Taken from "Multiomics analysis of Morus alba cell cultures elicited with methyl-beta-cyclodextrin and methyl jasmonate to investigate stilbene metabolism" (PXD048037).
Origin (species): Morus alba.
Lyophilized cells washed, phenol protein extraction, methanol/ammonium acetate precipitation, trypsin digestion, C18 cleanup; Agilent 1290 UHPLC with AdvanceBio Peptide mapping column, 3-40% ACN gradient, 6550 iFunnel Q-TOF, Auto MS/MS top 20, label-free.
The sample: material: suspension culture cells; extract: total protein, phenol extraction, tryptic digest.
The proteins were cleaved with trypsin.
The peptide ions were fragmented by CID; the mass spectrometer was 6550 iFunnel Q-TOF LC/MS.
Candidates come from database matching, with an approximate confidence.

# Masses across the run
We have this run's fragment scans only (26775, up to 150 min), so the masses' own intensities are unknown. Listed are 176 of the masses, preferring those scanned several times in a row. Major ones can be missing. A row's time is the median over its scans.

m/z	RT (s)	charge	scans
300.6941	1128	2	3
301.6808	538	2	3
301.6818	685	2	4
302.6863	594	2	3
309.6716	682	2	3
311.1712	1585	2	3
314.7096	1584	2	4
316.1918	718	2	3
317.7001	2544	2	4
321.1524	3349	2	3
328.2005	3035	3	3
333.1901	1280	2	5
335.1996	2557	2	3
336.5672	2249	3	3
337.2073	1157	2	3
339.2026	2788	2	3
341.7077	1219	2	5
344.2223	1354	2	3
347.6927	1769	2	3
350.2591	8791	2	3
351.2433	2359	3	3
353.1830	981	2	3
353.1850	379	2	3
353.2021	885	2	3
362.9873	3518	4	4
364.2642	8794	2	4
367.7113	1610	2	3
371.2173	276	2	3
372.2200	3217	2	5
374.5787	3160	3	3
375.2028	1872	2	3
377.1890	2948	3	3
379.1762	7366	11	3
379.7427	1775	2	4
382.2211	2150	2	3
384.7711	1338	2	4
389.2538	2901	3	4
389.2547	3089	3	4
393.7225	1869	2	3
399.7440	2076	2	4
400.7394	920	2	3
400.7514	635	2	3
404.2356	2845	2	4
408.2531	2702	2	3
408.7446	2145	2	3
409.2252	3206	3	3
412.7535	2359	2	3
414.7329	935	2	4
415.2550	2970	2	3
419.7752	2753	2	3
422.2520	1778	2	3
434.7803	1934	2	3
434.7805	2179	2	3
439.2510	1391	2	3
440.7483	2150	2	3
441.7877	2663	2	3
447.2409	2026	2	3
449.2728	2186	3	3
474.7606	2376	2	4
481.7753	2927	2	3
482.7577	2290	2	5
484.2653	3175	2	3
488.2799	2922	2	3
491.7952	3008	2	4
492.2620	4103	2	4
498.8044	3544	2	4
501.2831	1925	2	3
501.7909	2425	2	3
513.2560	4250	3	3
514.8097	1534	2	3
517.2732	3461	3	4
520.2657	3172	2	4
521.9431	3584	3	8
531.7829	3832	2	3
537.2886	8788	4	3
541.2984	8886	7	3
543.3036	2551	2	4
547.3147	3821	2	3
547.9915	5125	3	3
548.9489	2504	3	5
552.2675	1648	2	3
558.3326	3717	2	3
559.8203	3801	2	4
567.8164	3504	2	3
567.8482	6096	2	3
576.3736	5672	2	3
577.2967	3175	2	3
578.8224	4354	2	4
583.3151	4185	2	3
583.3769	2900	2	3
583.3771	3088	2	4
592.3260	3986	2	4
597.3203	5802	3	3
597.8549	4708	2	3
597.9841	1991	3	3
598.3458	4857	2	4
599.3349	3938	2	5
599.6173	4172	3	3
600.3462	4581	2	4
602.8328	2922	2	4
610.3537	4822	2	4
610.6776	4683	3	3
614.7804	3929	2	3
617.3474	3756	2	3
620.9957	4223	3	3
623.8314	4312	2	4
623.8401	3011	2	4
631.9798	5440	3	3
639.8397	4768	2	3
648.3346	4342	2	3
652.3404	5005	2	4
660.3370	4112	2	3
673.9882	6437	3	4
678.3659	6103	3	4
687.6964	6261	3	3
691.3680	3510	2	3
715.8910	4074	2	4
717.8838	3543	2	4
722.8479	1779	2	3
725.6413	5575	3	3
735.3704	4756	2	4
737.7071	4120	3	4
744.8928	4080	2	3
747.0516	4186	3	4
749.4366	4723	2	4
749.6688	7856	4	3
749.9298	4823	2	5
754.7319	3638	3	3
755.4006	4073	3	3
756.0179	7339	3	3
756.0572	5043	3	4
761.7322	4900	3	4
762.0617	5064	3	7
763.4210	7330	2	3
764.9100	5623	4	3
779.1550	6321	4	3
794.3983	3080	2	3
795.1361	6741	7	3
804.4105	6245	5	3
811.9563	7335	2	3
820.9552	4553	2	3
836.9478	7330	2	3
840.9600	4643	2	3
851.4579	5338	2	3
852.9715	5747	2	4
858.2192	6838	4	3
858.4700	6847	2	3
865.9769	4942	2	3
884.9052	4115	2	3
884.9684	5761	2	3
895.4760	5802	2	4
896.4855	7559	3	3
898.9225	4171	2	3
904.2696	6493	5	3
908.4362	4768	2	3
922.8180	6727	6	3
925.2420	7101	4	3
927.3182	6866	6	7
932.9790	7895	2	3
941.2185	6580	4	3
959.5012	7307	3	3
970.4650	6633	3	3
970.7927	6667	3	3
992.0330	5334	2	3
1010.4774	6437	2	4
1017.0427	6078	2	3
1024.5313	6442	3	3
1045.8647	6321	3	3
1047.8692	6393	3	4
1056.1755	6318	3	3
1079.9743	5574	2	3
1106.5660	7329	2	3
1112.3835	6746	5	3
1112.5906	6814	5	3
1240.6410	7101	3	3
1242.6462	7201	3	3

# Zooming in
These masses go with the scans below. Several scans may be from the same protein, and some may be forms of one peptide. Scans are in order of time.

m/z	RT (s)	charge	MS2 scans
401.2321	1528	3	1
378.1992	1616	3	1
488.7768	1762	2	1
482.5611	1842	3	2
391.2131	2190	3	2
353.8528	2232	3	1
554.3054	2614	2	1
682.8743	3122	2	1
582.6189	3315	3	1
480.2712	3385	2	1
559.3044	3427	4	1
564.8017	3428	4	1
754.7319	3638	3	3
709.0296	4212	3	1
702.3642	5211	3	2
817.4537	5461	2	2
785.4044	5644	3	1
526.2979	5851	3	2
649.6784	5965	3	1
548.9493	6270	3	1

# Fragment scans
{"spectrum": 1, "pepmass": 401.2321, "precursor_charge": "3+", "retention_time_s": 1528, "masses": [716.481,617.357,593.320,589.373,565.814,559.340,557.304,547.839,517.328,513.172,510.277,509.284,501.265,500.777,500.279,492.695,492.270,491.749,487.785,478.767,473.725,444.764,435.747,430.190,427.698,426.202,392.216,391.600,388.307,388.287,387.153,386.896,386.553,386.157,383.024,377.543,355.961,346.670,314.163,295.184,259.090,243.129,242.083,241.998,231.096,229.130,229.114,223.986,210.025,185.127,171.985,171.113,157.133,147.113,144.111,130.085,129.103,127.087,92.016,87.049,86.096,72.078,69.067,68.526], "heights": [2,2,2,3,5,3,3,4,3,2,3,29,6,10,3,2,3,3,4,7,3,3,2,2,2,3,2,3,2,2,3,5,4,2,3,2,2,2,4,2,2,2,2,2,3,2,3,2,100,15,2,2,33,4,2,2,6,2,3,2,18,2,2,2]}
Fragment assignments: 147.113 is y(1) +K, 388.287 is y(3) +LK, 517.328 is y(4) +E, 444.764 is y(7)++ +EK(+43.01)A, 509.284 is y(8)++ +E, 565.814 is y(9)++ +I, 185.127 is b(2) +AI, 314.163 is b(3) +E, 129.103 is y(1)-H2O, 130.085 is y(1)-NH3, 435.747 is y(7)-H2O++, 500.279 is y(8)-H2O++, 500.777 is y(8)-NH3++, 557.304 is y(9)-NH3++, 157.133 is a(2), 430.190 is internal EEK(+43.01), 86.096 is imm(L/I)
Candidates, best first:
#1 AIEEK(+43.01)AELKK, 80%
From: Chalcone synthase 3 (CHS3, A0A0M3STX2, Morus alba), if the peptide is right

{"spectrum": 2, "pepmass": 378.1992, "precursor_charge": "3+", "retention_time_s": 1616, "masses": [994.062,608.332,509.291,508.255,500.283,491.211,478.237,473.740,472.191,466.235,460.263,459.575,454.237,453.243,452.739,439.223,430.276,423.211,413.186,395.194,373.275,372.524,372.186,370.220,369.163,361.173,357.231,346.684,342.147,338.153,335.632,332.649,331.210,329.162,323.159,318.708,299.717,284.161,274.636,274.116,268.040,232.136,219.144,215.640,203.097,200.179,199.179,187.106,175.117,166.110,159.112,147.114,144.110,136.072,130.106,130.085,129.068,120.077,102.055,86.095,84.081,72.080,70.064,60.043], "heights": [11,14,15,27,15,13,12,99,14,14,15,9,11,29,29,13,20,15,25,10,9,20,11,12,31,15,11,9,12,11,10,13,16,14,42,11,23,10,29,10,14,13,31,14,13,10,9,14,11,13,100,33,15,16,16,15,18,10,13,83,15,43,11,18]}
Fragment assignments: 175.117 is y(1) +R, 508.255 is y(4) +GFE, 323.159 is y(5)++ +H, 423.211 is y(7)++ +TV, 473.740 is y(8)++ +T, 187.106 is b(2) +SV, 159.112 is a(2), 372.186 is prec-H2O+++, 372.524 is prec-NH3+++, 60.043 is imm(S), 72.080 is imm(V), 102.055 is imm(E)
Candidates, best first:
#1 SVTTVHGFER, 50%
From: Pyrabactin resistance 1 protein (A0A6G8IS14, Morus alba), if the peptide is right

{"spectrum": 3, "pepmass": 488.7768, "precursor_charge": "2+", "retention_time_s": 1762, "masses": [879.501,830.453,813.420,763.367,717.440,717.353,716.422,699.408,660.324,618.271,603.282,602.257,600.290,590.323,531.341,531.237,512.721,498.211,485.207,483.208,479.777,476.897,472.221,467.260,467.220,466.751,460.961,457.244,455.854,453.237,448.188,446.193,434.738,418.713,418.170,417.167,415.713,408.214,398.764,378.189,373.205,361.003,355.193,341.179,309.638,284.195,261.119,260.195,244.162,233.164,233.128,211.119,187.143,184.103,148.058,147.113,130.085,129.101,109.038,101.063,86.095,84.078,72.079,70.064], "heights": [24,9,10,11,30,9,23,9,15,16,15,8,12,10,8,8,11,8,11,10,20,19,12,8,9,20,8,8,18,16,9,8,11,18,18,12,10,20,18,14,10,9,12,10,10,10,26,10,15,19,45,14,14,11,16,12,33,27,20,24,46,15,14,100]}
Fragment assignments: 147.113 is y(1) +K, 260.195 is y(2) +L, 531.341 is y(5) +TAV, 716.422 is y(7) +GQ, 879.501 is y(8) +Y, 261.119 is b(2) +PY, 446.193 is b(4) +GQ, 717.353 is b(7) +TAV, 830.453 is b(8) +L, 129.101 is y(1)-H2O, 130.085 is y(1)-NH3, 699.408 is y(7)-NH3, 813.420 is b(8)-NH3, 233.128 is a(2), 479.777 is prec-H2O++, 284.195 is internal AVL, 70.064 is imm(P), 72.079 is imm(V), 86.095 is imm(L/I)
Candidates, best first:
#1 PYGQTAVLK, 95%
From: a variant or close relative of Small ribosomal subunit protein uS2 (L484_003583, W9RF52, Morus notabilis)

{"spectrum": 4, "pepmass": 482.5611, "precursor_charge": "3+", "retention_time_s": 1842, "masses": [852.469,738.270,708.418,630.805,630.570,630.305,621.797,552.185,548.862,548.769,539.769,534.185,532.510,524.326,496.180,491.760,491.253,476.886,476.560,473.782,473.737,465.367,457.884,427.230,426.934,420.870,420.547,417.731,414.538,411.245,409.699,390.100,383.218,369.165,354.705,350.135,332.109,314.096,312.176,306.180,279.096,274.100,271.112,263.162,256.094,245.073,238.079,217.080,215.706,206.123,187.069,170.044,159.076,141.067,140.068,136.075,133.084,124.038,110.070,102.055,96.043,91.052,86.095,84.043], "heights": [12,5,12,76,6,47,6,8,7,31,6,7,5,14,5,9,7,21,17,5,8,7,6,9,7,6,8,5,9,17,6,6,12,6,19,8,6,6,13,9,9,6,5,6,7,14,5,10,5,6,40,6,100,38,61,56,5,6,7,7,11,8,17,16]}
Fragment assignments: 312.176 is y(2) +HR, 411.245 is y(3) +V, 206.123 is y(3)++, 524.326 is y(4) +I, 306.180 is y(5)++ +S, 708.418 is y(6) +P, 354.705 is y(6)++, 383.218 is y(7)++ +G, 852.469 is y(8) +S, 491.253 is y(9)++ +E, 548.769 is y(10)++ +D, 630.305 is y(11)++ +Y, 187.069 is b(2) +GE, 350.135 is b(3) +Y, 738.270 is b(7), 417.731 is y(8)-H2O++, 539.769 is y(10)-H2O++, 621.797 is y(11)-NH3++, 159.076 is a(2), 476.560 is prec-H2O+++, 476.886 is prec-NH3+++, 217.080 is internal ES, 245.073 is internal DE, 256.094 is internal ESG-H2O, 274.100 is internal ESG, 279.096 is internal YD, 314.096 is internal DES-H2O, 332.109 is internal DES, 84.043 is imm(E-H2O), 86.095 is imm(L/I), 102.055 is imm(E), 110.070 is imm(H), 136.075 is imm(Y)
Candidates, best first:
#1 GEYDESGPSIVHR, 99%
From: Actin 1 (ACT1, E7D7Z5, Morus alba)

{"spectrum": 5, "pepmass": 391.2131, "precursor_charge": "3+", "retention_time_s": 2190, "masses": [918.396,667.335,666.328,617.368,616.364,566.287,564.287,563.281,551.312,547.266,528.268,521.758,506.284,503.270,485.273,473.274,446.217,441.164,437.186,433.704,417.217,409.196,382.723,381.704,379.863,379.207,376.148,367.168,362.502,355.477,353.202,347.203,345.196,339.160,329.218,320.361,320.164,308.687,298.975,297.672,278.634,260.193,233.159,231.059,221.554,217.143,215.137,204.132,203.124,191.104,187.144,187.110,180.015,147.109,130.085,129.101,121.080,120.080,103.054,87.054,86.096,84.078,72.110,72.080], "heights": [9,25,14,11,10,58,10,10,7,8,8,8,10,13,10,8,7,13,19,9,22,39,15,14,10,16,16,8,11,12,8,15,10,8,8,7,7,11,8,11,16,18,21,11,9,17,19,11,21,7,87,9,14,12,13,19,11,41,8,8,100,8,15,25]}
Fragment assignments: 260.193 is y(2) +LK, 616.364 is y(5) +LEN, 308.687 is y(5)++, 409.196 is b(3) +DRH, 278.634 is b(4)++ +F, 129.101 is y(1)-H2O, 130.085 is y(1)-NH3, 485.273 is y(4)-H2O, 86.096 is imm(L/I), 87.054 is imm(N), 120.080 is imm(F)
Candidates, best first:
#1 DRHFLENLK, 90%
From: arginase (L484_025588, W9RJ66, Morus notabilis)

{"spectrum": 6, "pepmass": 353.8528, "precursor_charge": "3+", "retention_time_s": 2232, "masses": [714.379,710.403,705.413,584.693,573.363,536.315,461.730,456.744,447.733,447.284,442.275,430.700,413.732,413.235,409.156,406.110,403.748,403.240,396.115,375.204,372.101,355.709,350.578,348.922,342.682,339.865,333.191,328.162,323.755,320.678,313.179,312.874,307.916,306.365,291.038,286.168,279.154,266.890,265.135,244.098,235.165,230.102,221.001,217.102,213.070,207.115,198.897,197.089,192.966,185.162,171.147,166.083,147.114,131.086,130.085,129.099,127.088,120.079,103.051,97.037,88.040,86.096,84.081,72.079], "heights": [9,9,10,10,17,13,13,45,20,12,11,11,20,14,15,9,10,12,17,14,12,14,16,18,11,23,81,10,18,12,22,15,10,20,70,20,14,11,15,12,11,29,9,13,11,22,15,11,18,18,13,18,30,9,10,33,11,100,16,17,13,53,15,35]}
Fragment assignments: 147.114 is y(1) +K, 573.363 is y(5), 355.709 is y(6)++ +H, 413.235 is y(7)++ +D, 456.744 is y(8)++ +S, 244.098 is b(4)++, 130.085 is y(1)-NH3, 447.733 is y(8)-H2O++, 207.115 is a(2), 84.081 is imm(K-NH3), 86.096 is imm(L/I), 88.040 is imm(D), 120.079 is imm(F)
Candidates, best first:
#1 FSDHLEAIK, 99%
From: Trafficking protein particle complex subunit 6B (L484_010225, W9RSS2, Morus notabilis)

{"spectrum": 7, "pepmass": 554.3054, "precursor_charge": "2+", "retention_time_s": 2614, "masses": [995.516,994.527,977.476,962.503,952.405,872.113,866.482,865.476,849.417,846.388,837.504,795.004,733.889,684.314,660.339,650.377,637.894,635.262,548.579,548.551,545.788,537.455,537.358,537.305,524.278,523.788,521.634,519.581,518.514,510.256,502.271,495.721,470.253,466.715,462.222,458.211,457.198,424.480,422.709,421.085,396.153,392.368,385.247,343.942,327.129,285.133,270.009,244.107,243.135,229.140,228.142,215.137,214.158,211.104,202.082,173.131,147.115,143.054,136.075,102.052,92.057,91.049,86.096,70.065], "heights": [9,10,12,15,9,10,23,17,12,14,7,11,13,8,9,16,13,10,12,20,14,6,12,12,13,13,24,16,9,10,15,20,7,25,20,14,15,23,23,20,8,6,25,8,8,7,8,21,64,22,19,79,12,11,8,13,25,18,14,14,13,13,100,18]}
Fragment assignments: 147.115 is y(1) +K, 537.305 is y(4) +NYI, 650.377 is y(5) +I, 865.476 is y(7) +NT, 994.527 is y(8) +E, 243.135 is b(2) +LE, 977.476 is y(8)-NH3, 215.137 is a(2), 545.788 is prec-NH3++, 86.096 is imm(L/I), 136.075 is imm(Y)
Candidates, best first:
#1 LENTINYIK, 99%
From: V-type proton ATPase subunit D (L484_000107, W9SN12, Morus notabilis)

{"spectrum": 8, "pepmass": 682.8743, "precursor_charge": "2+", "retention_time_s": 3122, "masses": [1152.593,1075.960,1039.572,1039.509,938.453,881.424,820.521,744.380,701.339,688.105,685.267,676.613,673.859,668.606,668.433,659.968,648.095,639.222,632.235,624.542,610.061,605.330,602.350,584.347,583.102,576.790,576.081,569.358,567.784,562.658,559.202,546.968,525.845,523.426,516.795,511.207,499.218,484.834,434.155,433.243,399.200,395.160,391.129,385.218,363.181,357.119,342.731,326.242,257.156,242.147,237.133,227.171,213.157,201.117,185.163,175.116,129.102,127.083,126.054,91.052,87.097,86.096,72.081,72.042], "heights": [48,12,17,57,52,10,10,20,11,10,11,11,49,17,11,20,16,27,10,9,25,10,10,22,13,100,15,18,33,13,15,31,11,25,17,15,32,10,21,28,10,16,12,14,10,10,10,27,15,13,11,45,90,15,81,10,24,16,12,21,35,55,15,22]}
Fragment assignments: 363.181 is y(3) +SEK, 881.424 is y(8), 938.453 is y(9) +G, 1039.509 is y(10) +T, 1152.593 is y(11) +L, 576.790 is y(11)++, 213.157 is b(2) +VI, 326.242 is b(3) +L, 129.102 is y(1)-H2O, 701.339 is y(7)-NH3, 567.784 is y(11)-H2O++, 744.380 is b(7)-NH3, 185.163 is a(2), 673.859 is prec-H2O++, 227.171 is internal IL, 242.147 is internal GIA, 72.081 is imm(V), 86.096 is imm(L/I)
Candidates, best first:
#1 VILTGYNGIASEK, 90%
From: Pollen-specific protein C13 (L484_021545, W9SH60, Morus notabilis)

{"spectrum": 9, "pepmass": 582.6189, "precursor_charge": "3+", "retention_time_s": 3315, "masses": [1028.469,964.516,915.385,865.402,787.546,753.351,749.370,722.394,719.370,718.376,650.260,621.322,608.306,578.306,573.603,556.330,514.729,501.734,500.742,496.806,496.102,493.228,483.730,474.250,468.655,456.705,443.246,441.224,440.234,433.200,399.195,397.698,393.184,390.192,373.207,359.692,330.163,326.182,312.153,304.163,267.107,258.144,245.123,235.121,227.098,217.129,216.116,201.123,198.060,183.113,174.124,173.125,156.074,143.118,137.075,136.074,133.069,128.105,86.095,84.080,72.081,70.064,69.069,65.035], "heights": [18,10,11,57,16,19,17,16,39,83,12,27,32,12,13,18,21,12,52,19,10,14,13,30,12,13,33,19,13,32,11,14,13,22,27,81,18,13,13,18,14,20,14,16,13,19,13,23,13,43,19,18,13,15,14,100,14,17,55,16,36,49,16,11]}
Fragment assignments: 373.207 is y(3) +PEK, 474.250 is y(4) +T, 621.322 is y(5) +F, 718.376 is y(6) +P, 359.692 is y(6)++, 441.224 is y(7)++ +Y, 865.402 is b(8), 433.200 is b(8)++, 1028.469 is b(9) +Y, 514.729 is b(9)++, 258.144 is y(2)-H2O, 267.107 is internal EH, 70.064 is imm(P), 84.080 is imm(K-NH3), 86.095 is imm(L/I), 136.074 is imm(Y)
Candidates, best first:
#1 IEEHGIDAYPFTPEK, 90%
From: protein-disulfide reductase (L484_027762, W9S1Q2, Morus notabilis)

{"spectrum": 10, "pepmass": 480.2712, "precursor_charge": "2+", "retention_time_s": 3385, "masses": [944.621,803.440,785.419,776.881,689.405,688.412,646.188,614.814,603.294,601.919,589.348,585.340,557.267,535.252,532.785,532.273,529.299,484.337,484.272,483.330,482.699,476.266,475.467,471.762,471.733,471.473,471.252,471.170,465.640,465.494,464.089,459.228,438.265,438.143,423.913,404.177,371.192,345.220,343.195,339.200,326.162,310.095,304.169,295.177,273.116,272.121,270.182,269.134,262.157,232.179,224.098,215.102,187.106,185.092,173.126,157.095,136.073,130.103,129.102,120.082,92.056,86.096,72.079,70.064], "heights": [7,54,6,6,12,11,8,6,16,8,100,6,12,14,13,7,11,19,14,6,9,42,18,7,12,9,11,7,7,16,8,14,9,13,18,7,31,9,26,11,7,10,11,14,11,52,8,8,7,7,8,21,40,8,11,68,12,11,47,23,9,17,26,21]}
Fragment assignments: 345.220 is y(3) +AVR, 476.266 is y(4) +M, 589.348 is y(5) +I, 295.177 is y(5)++, 688.412 is y(6) +V, 803.440 is y(7) +D, 157.095 is b(2) +GV, 272.121 is b(3) +D, 371.192 is b(4) +V, 484.272 is b(5) +I, 785.419 is b(8) +MAV, 129.102 is a(2), 343.195 is a(4), 471.762 is prec-NH3++, 187.106 is internal VD-CO, 215.102 is internal VD, 459.228 is internal DVIM, 72.079 is imm(V), 86.096 is imm(L/I), 130.103 is a(2) isotope
Candidates, best first:
#1 GVDVIMAVR, 99%
From: Short-chain dehydrogenase TIC 32 (L484_024263, W9QPK6, Morus notabilis)

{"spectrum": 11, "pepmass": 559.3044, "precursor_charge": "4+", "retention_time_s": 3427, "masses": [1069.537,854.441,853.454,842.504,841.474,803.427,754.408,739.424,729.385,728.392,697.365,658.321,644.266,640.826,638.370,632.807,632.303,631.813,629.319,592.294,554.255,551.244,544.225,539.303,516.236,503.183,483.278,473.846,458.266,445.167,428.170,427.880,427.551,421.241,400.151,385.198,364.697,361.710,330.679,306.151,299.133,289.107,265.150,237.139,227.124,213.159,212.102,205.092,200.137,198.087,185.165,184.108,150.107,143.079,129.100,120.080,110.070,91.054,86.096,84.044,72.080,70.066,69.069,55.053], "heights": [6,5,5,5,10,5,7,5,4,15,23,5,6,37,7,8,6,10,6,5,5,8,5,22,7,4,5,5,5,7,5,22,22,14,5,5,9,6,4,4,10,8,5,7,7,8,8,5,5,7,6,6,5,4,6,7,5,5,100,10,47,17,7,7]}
Fragment assignments: 539.303 is y(5), 638.370 is y(6) +V, 739.424 is y(7) +T, 853.454 is y(8) +N, 1069.537 is y(10) +SE, 592.294 is y(11)++ +N, 640.826 is y(12)++ +P, 427.551 is y(12)+++, 697.365 is y(13)++ +L, 803.427 is y(15)++ +VI, 213.159 is b(2) +LV, 629.319 is b(6), 728.392 is b(7) +V, 841.474 is b(8) +I, 631.813 is y(12)-H2O++, 632.303 is y(12)-NH3++, 185.165 is a(2), 184.108 is internal PN-CO, 212.102 is internal PN, 299.133 is internal PNS, 445.167 is internal NSEN, 70.066 is imm(P), 72.080 is imm(V), 84.044 is imm(E-H2O), 86.096 is imm(L/I), 110.070 is imm(H), 632.807 is y(12)-NH3++ isotope
Candidates, best first:
#1 LVSNSQVILPNSENTVGGHLR, 99%
From: Chalcone synthase 3 (CHS3, A0A0M3STX2, Morus alba)

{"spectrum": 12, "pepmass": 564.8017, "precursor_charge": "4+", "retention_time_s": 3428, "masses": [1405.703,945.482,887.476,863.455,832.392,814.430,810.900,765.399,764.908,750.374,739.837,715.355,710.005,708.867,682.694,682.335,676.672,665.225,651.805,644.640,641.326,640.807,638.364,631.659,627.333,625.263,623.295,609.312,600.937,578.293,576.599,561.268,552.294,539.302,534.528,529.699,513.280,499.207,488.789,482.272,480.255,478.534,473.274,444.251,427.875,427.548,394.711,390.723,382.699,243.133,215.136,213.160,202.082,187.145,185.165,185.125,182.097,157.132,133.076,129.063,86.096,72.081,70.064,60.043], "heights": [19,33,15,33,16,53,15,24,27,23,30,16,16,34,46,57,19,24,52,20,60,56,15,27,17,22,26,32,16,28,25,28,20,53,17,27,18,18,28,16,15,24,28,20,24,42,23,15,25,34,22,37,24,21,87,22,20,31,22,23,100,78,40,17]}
Fragment assignments: 539.302 is y(5), 638.364 is y(6) +V, 651.805 is y(12)++, 764.908 is y(14)++ +IL, 814.430 is y(15)++ +V, 213.160 is b(2) +LV, 185.165 is a(2), 60.043 is imm(S), 70.064 is imm(P), 72.081 is imm(V), 86.096 is imm(L/I)
Candidates, best first:
#1 LVSNSQVILPNSENTVGGHLR and a sodium ion in place of a proton (+21.982 Da), position not fixed by the fragments, 40%
From: Chalcone synthase 3 (CHS3, A0A0M3STX2, Morus alba), if the peptide is right

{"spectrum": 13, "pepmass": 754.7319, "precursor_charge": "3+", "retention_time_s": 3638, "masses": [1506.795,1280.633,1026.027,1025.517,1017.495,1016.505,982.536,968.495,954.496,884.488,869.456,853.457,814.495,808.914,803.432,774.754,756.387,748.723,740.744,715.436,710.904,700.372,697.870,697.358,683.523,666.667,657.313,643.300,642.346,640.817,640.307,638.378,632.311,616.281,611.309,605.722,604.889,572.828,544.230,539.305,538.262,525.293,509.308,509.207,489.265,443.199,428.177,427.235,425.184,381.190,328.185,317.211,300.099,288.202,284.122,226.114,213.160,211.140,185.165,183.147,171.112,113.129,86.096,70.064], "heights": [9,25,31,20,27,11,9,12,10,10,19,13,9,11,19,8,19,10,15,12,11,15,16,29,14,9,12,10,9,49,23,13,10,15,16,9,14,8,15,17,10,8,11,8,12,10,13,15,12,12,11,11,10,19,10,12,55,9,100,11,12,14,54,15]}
Compared with scan 11, the neutral mass is about 27.99 Da heavier. Recurring here: that scan's b(2), y(5), y(6), y(8), y(12)++, y(13)++ and y(15)++. Moved by the same mass: that scan's b(6) to 657.313, b(7) to 756.387, b(8) to 869.456.
Fragment assignments: 288.202 is y(2) +LR, 539.305 is y(5) +GGH, 638.378 is y(6) +V, 853.457 is y(8) +NT, 427.235 is y(8)++, 1280.633 is y(12), 640.817 is y(12)++, 697.358 is y(13)++ +L, 1506.795 is y(14) +I, 803.432 is y(15)++ +V, 1025.517 is y(19)++, 213.160 is b(2) +LV, 328.185 is b(3) +S(+27.99), 657.313 is b(6) +NSQ, 756.387 is b(7) +V, 869.456 is b(8) +I, 632.311 is y(12)-NH3++, 1016.505 is y(19)-H2O++, 185.165 is a(2), 748.723 is prec-H2O+++, 428.177 is internal PNSE, 70.064 is imm(P), 86.096 is imm(L/I), 1026.027 is y(19)++ isotope
Candidates, best first:
#1 LVS(+27.99)NSQVILPNSENTVGGHLR, 80%
#2 LVSNS(+27.99)QVILPNSENTVGGHLR, 10%
From: Chalcone synthase 3 (CHS3, A0A0M3STX2, Morus alba)

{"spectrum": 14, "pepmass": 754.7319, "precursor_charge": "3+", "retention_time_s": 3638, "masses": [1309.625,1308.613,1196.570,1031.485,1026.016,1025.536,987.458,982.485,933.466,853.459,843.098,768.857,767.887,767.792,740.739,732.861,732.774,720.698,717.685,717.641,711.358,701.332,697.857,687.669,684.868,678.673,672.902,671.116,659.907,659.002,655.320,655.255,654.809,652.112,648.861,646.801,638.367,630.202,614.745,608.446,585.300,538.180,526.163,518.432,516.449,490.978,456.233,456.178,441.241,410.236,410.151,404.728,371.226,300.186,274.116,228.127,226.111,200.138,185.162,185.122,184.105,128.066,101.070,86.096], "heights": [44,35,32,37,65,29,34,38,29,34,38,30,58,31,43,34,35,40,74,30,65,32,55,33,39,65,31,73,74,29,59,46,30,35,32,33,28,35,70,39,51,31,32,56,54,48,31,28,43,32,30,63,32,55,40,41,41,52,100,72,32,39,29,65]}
Fragment assignments: 638.367 is y(6), 853.459 is y(8) +NT, 982.485 is y(9) +E, 1308.613 is y(12) +PNS(+27.99), 654.809 is y(12)++, 711.358 is y(13)++ +L, 767.887 is y(14)++ +I, 1025.536 is y(19)++, 300.186 is b(3) +LVS, 185.162 is a(2), 86.096 is imm(L/I), 101.070 is imm(Q), 1309.625 is y(12) isotope
Candidates, best first:
#1 LVSNSQVILPNS(+27.99)ENTVGGHLR, 40%
From: Chalcone synthase 3 (CHS3, A0A0M3STX2, Morus alba), if the peptide is right

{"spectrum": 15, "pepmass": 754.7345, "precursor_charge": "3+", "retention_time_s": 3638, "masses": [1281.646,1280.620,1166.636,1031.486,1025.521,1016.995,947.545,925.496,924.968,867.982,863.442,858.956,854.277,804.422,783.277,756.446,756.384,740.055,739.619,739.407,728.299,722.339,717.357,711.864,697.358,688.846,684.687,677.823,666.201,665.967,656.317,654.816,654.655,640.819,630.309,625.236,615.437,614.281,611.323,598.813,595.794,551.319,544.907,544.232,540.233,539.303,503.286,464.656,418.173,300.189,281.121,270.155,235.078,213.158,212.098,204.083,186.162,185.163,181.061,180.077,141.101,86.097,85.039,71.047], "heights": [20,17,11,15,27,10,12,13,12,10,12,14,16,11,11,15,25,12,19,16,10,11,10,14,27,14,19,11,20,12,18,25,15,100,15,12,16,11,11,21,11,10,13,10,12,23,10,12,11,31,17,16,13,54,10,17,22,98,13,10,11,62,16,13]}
Fragment assignments: 539.303 is y(5), 270.155 is y(5)++, 739.407 is y(7) +TV, 1280.620 is y(12), 640.819 is y(12)++, 697.358 is y(13)++ +L, 924.968 is y(17)++, 1025.521 is y(19)++ +SN, 213.158 is b(2) +LV, 300.189 is b(3) +S, 756.384 is b(7), 688.846 is y(13)-NH3++, 858.956 is y(16)-NH3++, 1016.995 is y(19)-NH3++, 185.163 is a(2), 86.097 is imm(L/I)
Candidates, best first:
#1 LVSNS(+27.99)QVILPNSENTVGGHLR, 35%
From: Chalcone synthase 3 (CHS3, A0A0M3STX2, Morus alba), if the peptide is right

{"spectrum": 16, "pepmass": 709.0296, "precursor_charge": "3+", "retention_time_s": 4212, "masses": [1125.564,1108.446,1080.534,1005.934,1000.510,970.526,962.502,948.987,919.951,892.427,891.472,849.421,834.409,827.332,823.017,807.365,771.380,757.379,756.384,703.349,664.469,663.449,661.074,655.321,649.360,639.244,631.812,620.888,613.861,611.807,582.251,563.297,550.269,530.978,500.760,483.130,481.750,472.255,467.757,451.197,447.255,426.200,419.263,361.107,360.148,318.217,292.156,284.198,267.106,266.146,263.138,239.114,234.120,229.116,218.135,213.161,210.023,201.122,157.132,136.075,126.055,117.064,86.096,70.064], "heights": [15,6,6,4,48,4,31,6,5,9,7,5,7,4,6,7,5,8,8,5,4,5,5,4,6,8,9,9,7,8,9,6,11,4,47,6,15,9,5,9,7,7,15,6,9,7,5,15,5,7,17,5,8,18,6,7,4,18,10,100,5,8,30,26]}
Fragment assignments: -
Candidates, best first: no reliable match

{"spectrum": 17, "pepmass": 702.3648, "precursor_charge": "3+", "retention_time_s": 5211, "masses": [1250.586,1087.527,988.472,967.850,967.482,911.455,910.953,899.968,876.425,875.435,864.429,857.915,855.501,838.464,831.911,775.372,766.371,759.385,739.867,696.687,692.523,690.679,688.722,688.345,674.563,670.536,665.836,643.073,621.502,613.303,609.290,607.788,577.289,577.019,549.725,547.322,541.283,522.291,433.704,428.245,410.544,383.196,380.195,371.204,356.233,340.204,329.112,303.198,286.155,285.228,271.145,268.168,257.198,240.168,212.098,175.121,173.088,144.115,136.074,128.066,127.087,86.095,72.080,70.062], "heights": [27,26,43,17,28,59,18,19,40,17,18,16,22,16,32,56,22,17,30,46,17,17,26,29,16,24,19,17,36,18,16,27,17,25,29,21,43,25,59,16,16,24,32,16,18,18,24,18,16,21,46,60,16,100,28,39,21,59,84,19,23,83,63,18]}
Fragment assignments: 175.121 is y(1) +R, 541.283 is y(5), 271.145 is y(5)++, 688.345 is y(6) +F, 759.385 is y(7) +A, 380.195 is y(7)++, 988.472 is y(9) +ND, 1087.527 is y(10) +V, 1250.586 is y(11) +Y, 739.867 is y(13)++ +DL, 775.372 is y(14)++ +A, 831.911 is y(15)++ +L, 875.435 is y(16)++ +S, 910.953 is y(17)++ +A, 967.482 is y(18)++ +L, 356.233 is b(3) +K(+43.01)LA, 855.501 is b(8), 428.245 is b(8)++, 766.371 is y(14)-H2O++, 268.168 is b(2)-NH3, 838.464 is b(8)-NH3, 144.115 is a(1), 257.198 is a(2), 696.687 is prec-NH3+++, 72.080 is imm(V), 86.095 is imm(L/I), 136.074 is imm(Y)
Candidates, best first:
#1 K(+43.01)LASLADLYVNDAFGTAHR, 85%
#2 (+43.01)-KLASLADLYVNDAFGTAHR, 5%
From: Phosphoglycerate kinase (L484_003011, W9R524, Morus notabilis)

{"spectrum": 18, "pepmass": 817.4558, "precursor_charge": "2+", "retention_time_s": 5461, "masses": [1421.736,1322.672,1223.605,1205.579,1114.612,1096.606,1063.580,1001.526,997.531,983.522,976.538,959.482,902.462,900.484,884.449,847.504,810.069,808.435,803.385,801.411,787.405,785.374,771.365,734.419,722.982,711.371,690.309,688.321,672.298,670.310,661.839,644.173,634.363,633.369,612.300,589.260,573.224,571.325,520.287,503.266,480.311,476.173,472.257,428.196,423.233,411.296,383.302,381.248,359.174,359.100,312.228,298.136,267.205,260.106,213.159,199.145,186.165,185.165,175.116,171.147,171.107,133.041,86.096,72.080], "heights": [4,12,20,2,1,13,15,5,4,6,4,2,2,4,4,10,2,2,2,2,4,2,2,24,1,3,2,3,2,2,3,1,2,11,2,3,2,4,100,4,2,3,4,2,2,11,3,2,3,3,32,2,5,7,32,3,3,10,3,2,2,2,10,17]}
Fragment assignments: 175.116 is y(1) +R, 423.233 is y(3) +TF, 520.287 is y(4) +P, 633.369 is y(5) +I, 734.419 is y(6) +T, 847.504 is y(7) +L, 976.538 is y(8) +E, 1063.580 is y(9) +S, 1223.605 is y(10) +C(+57.02), 612.300 is y(10)++, 1322.672 is y(11) +V, 661.839 is y(11)++, 1421.736 is y(12) +V, 711.371 is y(12)++, 213.159 is b(2) +VL, 312.228 is b(3) +V, 411.296 is b(4) +V, 571.325 is b(5) +C(+57.02), 787.405 is b(7) +SE, 900.484 is b(8) +L, 1001.526 is b(9) +T, 1114.612 is b(10) +I, 503.266 is y(4)-NH3, 1205.579 is y(10)-H2O, 983.522 is b(9)-H2O, 1096.606 is b(10)-H2O, 185.165 is a(2), 383.302 is a(4), 808.435 is prec-H2O++, 171.147 is internal VV-CO, 199.145 is internal VV, 260.106 is internal VC(+57.02), 359.174 is internal VVC(+57.02), 472.257 is internal LVVC(+57.02), 72.080 is imm(V), 86.096 is imm(L/I), 133.041 is imm(C(cam))
Candidates, best first:
#1 VLVVC(+57.02)SELTIPTFR, 99%
From: Chalcone synthase 3 (CHS3, A0A0M3STX2, Morus alba)

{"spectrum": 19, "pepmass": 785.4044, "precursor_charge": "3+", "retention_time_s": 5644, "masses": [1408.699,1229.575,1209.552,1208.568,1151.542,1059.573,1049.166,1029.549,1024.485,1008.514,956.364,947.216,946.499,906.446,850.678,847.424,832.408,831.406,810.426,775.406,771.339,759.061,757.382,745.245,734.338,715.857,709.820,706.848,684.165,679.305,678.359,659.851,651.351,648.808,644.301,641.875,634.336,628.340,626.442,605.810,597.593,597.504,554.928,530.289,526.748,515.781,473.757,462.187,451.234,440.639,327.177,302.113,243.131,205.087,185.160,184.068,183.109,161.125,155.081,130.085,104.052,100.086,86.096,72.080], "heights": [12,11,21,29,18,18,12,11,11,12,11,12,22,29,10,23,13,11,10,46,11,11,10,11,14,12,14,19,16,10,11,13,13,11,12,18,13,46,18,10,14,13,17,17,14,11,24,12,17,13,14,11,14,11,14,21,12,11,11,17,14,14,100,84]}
Fragment assignments: 628.340 is y(6), 775.406 is y(7) +F, 906.446 is y(8) +M, 1151.542 is y(11) +GST, 1208.568 is y(12) +G, 1408.699 is y(14) +LS, 734.338 is b(6), 847.424 is b(7) +I, 946.499 is b(8) +V, 473.757 is b(8)++, 1059.573 is b(9) +L, 530.289 is b(9)++, 715.857 is b(14)-H2O++, 155.081 is internal PG, 72.080 is imm(V), 86.096 is imm(L/I), 104.052 is imm(M)
Candidates, best first:
#1 K(+43.01)DLYGNIVLSGGSTMFPGIADR, 35%
From: Actin 1 (ACT1, E7D7Z5, Morus alba), if the peptide is right

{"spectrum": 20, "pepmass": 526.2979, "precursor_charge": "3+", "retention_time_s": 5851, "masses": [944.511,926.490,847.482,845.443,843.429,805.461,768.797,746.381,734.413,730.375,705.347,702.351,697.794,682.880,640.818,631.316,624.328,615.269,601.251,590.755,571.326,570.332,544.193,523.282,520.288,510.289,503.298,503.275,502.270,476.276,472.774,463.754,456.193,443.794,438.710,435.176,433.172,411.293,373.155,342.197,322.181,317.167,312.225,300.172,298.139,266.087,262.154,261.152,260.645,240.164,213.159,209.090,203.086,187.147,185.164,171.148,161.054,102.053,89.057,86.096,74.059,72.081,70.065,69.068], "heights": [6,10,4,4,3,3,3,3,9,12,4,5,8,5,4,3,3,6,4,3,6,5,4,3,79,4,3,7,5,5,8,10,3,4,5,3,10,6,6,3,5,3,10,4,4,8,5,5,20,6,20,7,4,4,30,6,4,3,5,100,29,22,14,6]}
Against scan 18, the neutral mass is about 57.03 Da lighter. Shared peaks include scan 18's b(2), b(3), b(4), y(4) and y(6). Moved by the same mass: that scan's b(7) to 730.375, b(9) to 944.511.
Fragment assignments: 322.181 is y(2) +FR, 520.288 is y(4) +PT, 260.645 is y(4)++, 734.413 is y(6) +TI, 847.482 is y(7) +L, 213.159 is b(2) +VL, 312.225 is b(3) +V, 411.293 is b(4) +V, 730.375 is b(7) +CSE, 944.511 is b(9) +LT, 502.270 is y(4)-H2O, 523.282 is y(9)-H2O++, 624.328 is y(11)-H2O++, 926.490 is b(9)-H2O, 185.164 is a(2), 433.172 is internal CSEL, 70.065 is imm(P), 72.081 is imm(V), 74.059 is imm(T), 86.096 is imm(L/I), 102.053 is imm(E)
Candidates, best first:
#1 VLVVCSELTIPTFR, 99%
From: Chalcone synthase 3 (CHS3, A0A0M3STX2, Morus alba)

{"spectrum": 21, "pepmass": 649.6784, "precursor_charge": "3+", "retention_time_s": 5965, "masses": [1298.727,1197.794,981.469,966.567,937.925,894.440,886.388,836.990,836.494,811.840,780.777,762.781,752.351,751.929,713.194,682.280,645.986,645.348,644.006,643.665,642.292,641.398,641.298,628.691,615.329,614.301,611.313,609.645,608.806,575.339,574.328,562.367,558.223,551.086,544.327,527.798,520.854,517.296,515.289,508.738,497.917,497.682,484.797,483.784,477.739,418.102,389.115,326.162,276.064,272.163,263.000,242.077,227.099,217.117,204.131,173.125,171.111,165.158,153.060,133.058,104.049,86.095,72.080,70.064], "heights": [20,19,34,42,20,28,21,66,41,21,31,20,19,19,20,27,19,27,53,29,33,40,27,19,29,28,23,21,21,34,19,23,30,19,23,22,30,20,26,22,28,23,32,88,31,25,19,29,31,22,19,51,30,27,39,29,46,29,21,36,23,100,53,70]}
Fragment assignments: -
Candidates, best first: unassigned

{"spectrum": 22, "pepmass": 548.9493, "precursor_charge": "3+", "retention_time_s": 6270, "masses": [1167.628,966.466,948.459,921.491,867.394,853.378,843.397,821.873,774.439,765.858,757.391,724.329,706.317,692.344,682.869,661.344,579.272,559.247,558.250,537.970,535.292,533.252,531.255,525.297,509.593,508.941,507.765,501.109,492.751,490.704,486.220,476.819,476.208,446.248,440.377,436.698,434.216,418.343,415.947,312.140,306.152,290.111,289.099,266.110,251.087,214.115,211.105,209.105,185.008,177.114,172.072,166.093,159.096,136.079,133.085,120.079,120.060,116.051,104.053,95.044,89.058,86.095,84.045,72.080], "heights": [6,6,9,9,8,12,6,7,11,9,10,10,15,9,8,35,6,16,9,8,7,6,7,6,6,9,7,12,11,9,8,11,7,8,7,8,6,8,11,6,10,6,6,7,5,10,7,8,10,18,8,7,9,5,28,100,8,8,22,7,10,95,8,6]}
Fragment assignments: 434.216 is y(3) +QMR, 661.344 is y(5) +LN, 921.491 is y(7) +FI, 1167.628 is y(9) +VF, 757.391 is y(13)++, 724.329 is b(7), 559.247 is b(6)-H2O, 706.317 is b(7)-H2O, 853.378 is b(8)-H2O, 966.466 is b(9)-H2O, 72.080 is imm(V), 84.045 is imm(Q-NH3), 86.095 is imm(L/I), 104.053 is imm(M), 120.079 is imm(F)
Candidates, best first:
#1 MSSATVFFILNQMR, 75%
From: Chalcone synthase 3 (CHS3, A0A0M3STX2, Morus alba), if the peptide is right

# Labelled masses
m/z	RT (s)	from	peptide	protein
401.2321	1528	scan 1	AIEEK(+43.01)AELKK (uncertain)	CHS3, if the peptide is right
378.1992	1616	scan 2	SVTTVHGFER (only a guess)	Pyrabactin resistance 1 protein (A0A6G8IS14), if the peptide is right
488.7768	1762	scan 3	PYGQTAVLK	a variant or close relative of Small ribosomal subunit protein uS2 (W9RF52)
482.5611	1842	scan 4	GEYDESGPSIVHR	ACT1
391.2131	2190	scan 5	DRHFLENLK	arginase (W9RJ66)
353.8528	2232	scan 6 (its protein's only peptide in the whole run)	FSDHLEAIK	Trafficking protein particle complex subunit 6B (W9RSS2) (rests on one peptide)
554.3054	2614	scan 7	LENTINYIK	V-type proton ATPase subunit D (W9SN12)
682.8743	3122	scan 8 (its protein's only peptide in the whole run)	VILTGYNGIASEK	Pollen-specific protein C13 (W9SH60) (rests on one peptide)
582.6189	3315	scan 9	IEEHGIDAYPFTPEK	protein-disulfide reductase (W9S1Q2)
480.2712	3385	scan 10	GVDVIMAVR	Short-chain dehydrogenase TIC 32 (W9QPK6)
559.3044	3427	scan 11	LVSNSQVILPNSENTVGGHLR	CHS3
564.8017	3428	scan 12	LVSNSQVILPNSENTVGGHLR + a sodium ion in place of a proton (+21.982 Da) (site open) (only a guess)	CHS3, if the peptide is right
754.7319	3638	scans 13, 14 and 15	LVS(+27.99)NSQVILPNSENTVGGHLR (site uncertain)	CHS3
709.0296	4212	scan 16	no label	-
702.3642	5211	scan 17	K(+43.01)LASLADLYVNDAFGTAHR (site uncertain)	Phosphoglycerate kinase (W9R524)
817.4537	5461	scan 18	VLVVC(+57.02)SELTIPTFR	CHS3
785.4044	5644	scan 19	K(+43.01)DLYGNIVLSGGSTMFPGIADR (only a guess)	ACT1, if the peptide is right
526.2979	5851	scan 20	VLVVCSELTIPTFR	CHS3
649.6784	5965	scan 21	no label	-
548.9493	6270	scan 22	MSSATVFFILNQMR (uncertain)	CHS3, if the peptide is right

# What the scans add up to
- Scans 11, 13, 18 and 20: 2 peptides of Chalcone synthase 3 (CHS3, A0A0M3STX2, Morus alba). These scans cover residues 192-205 and 247-267 of its 399 residues. Scans 1, 12, 14, 15 and 22 may belong here too.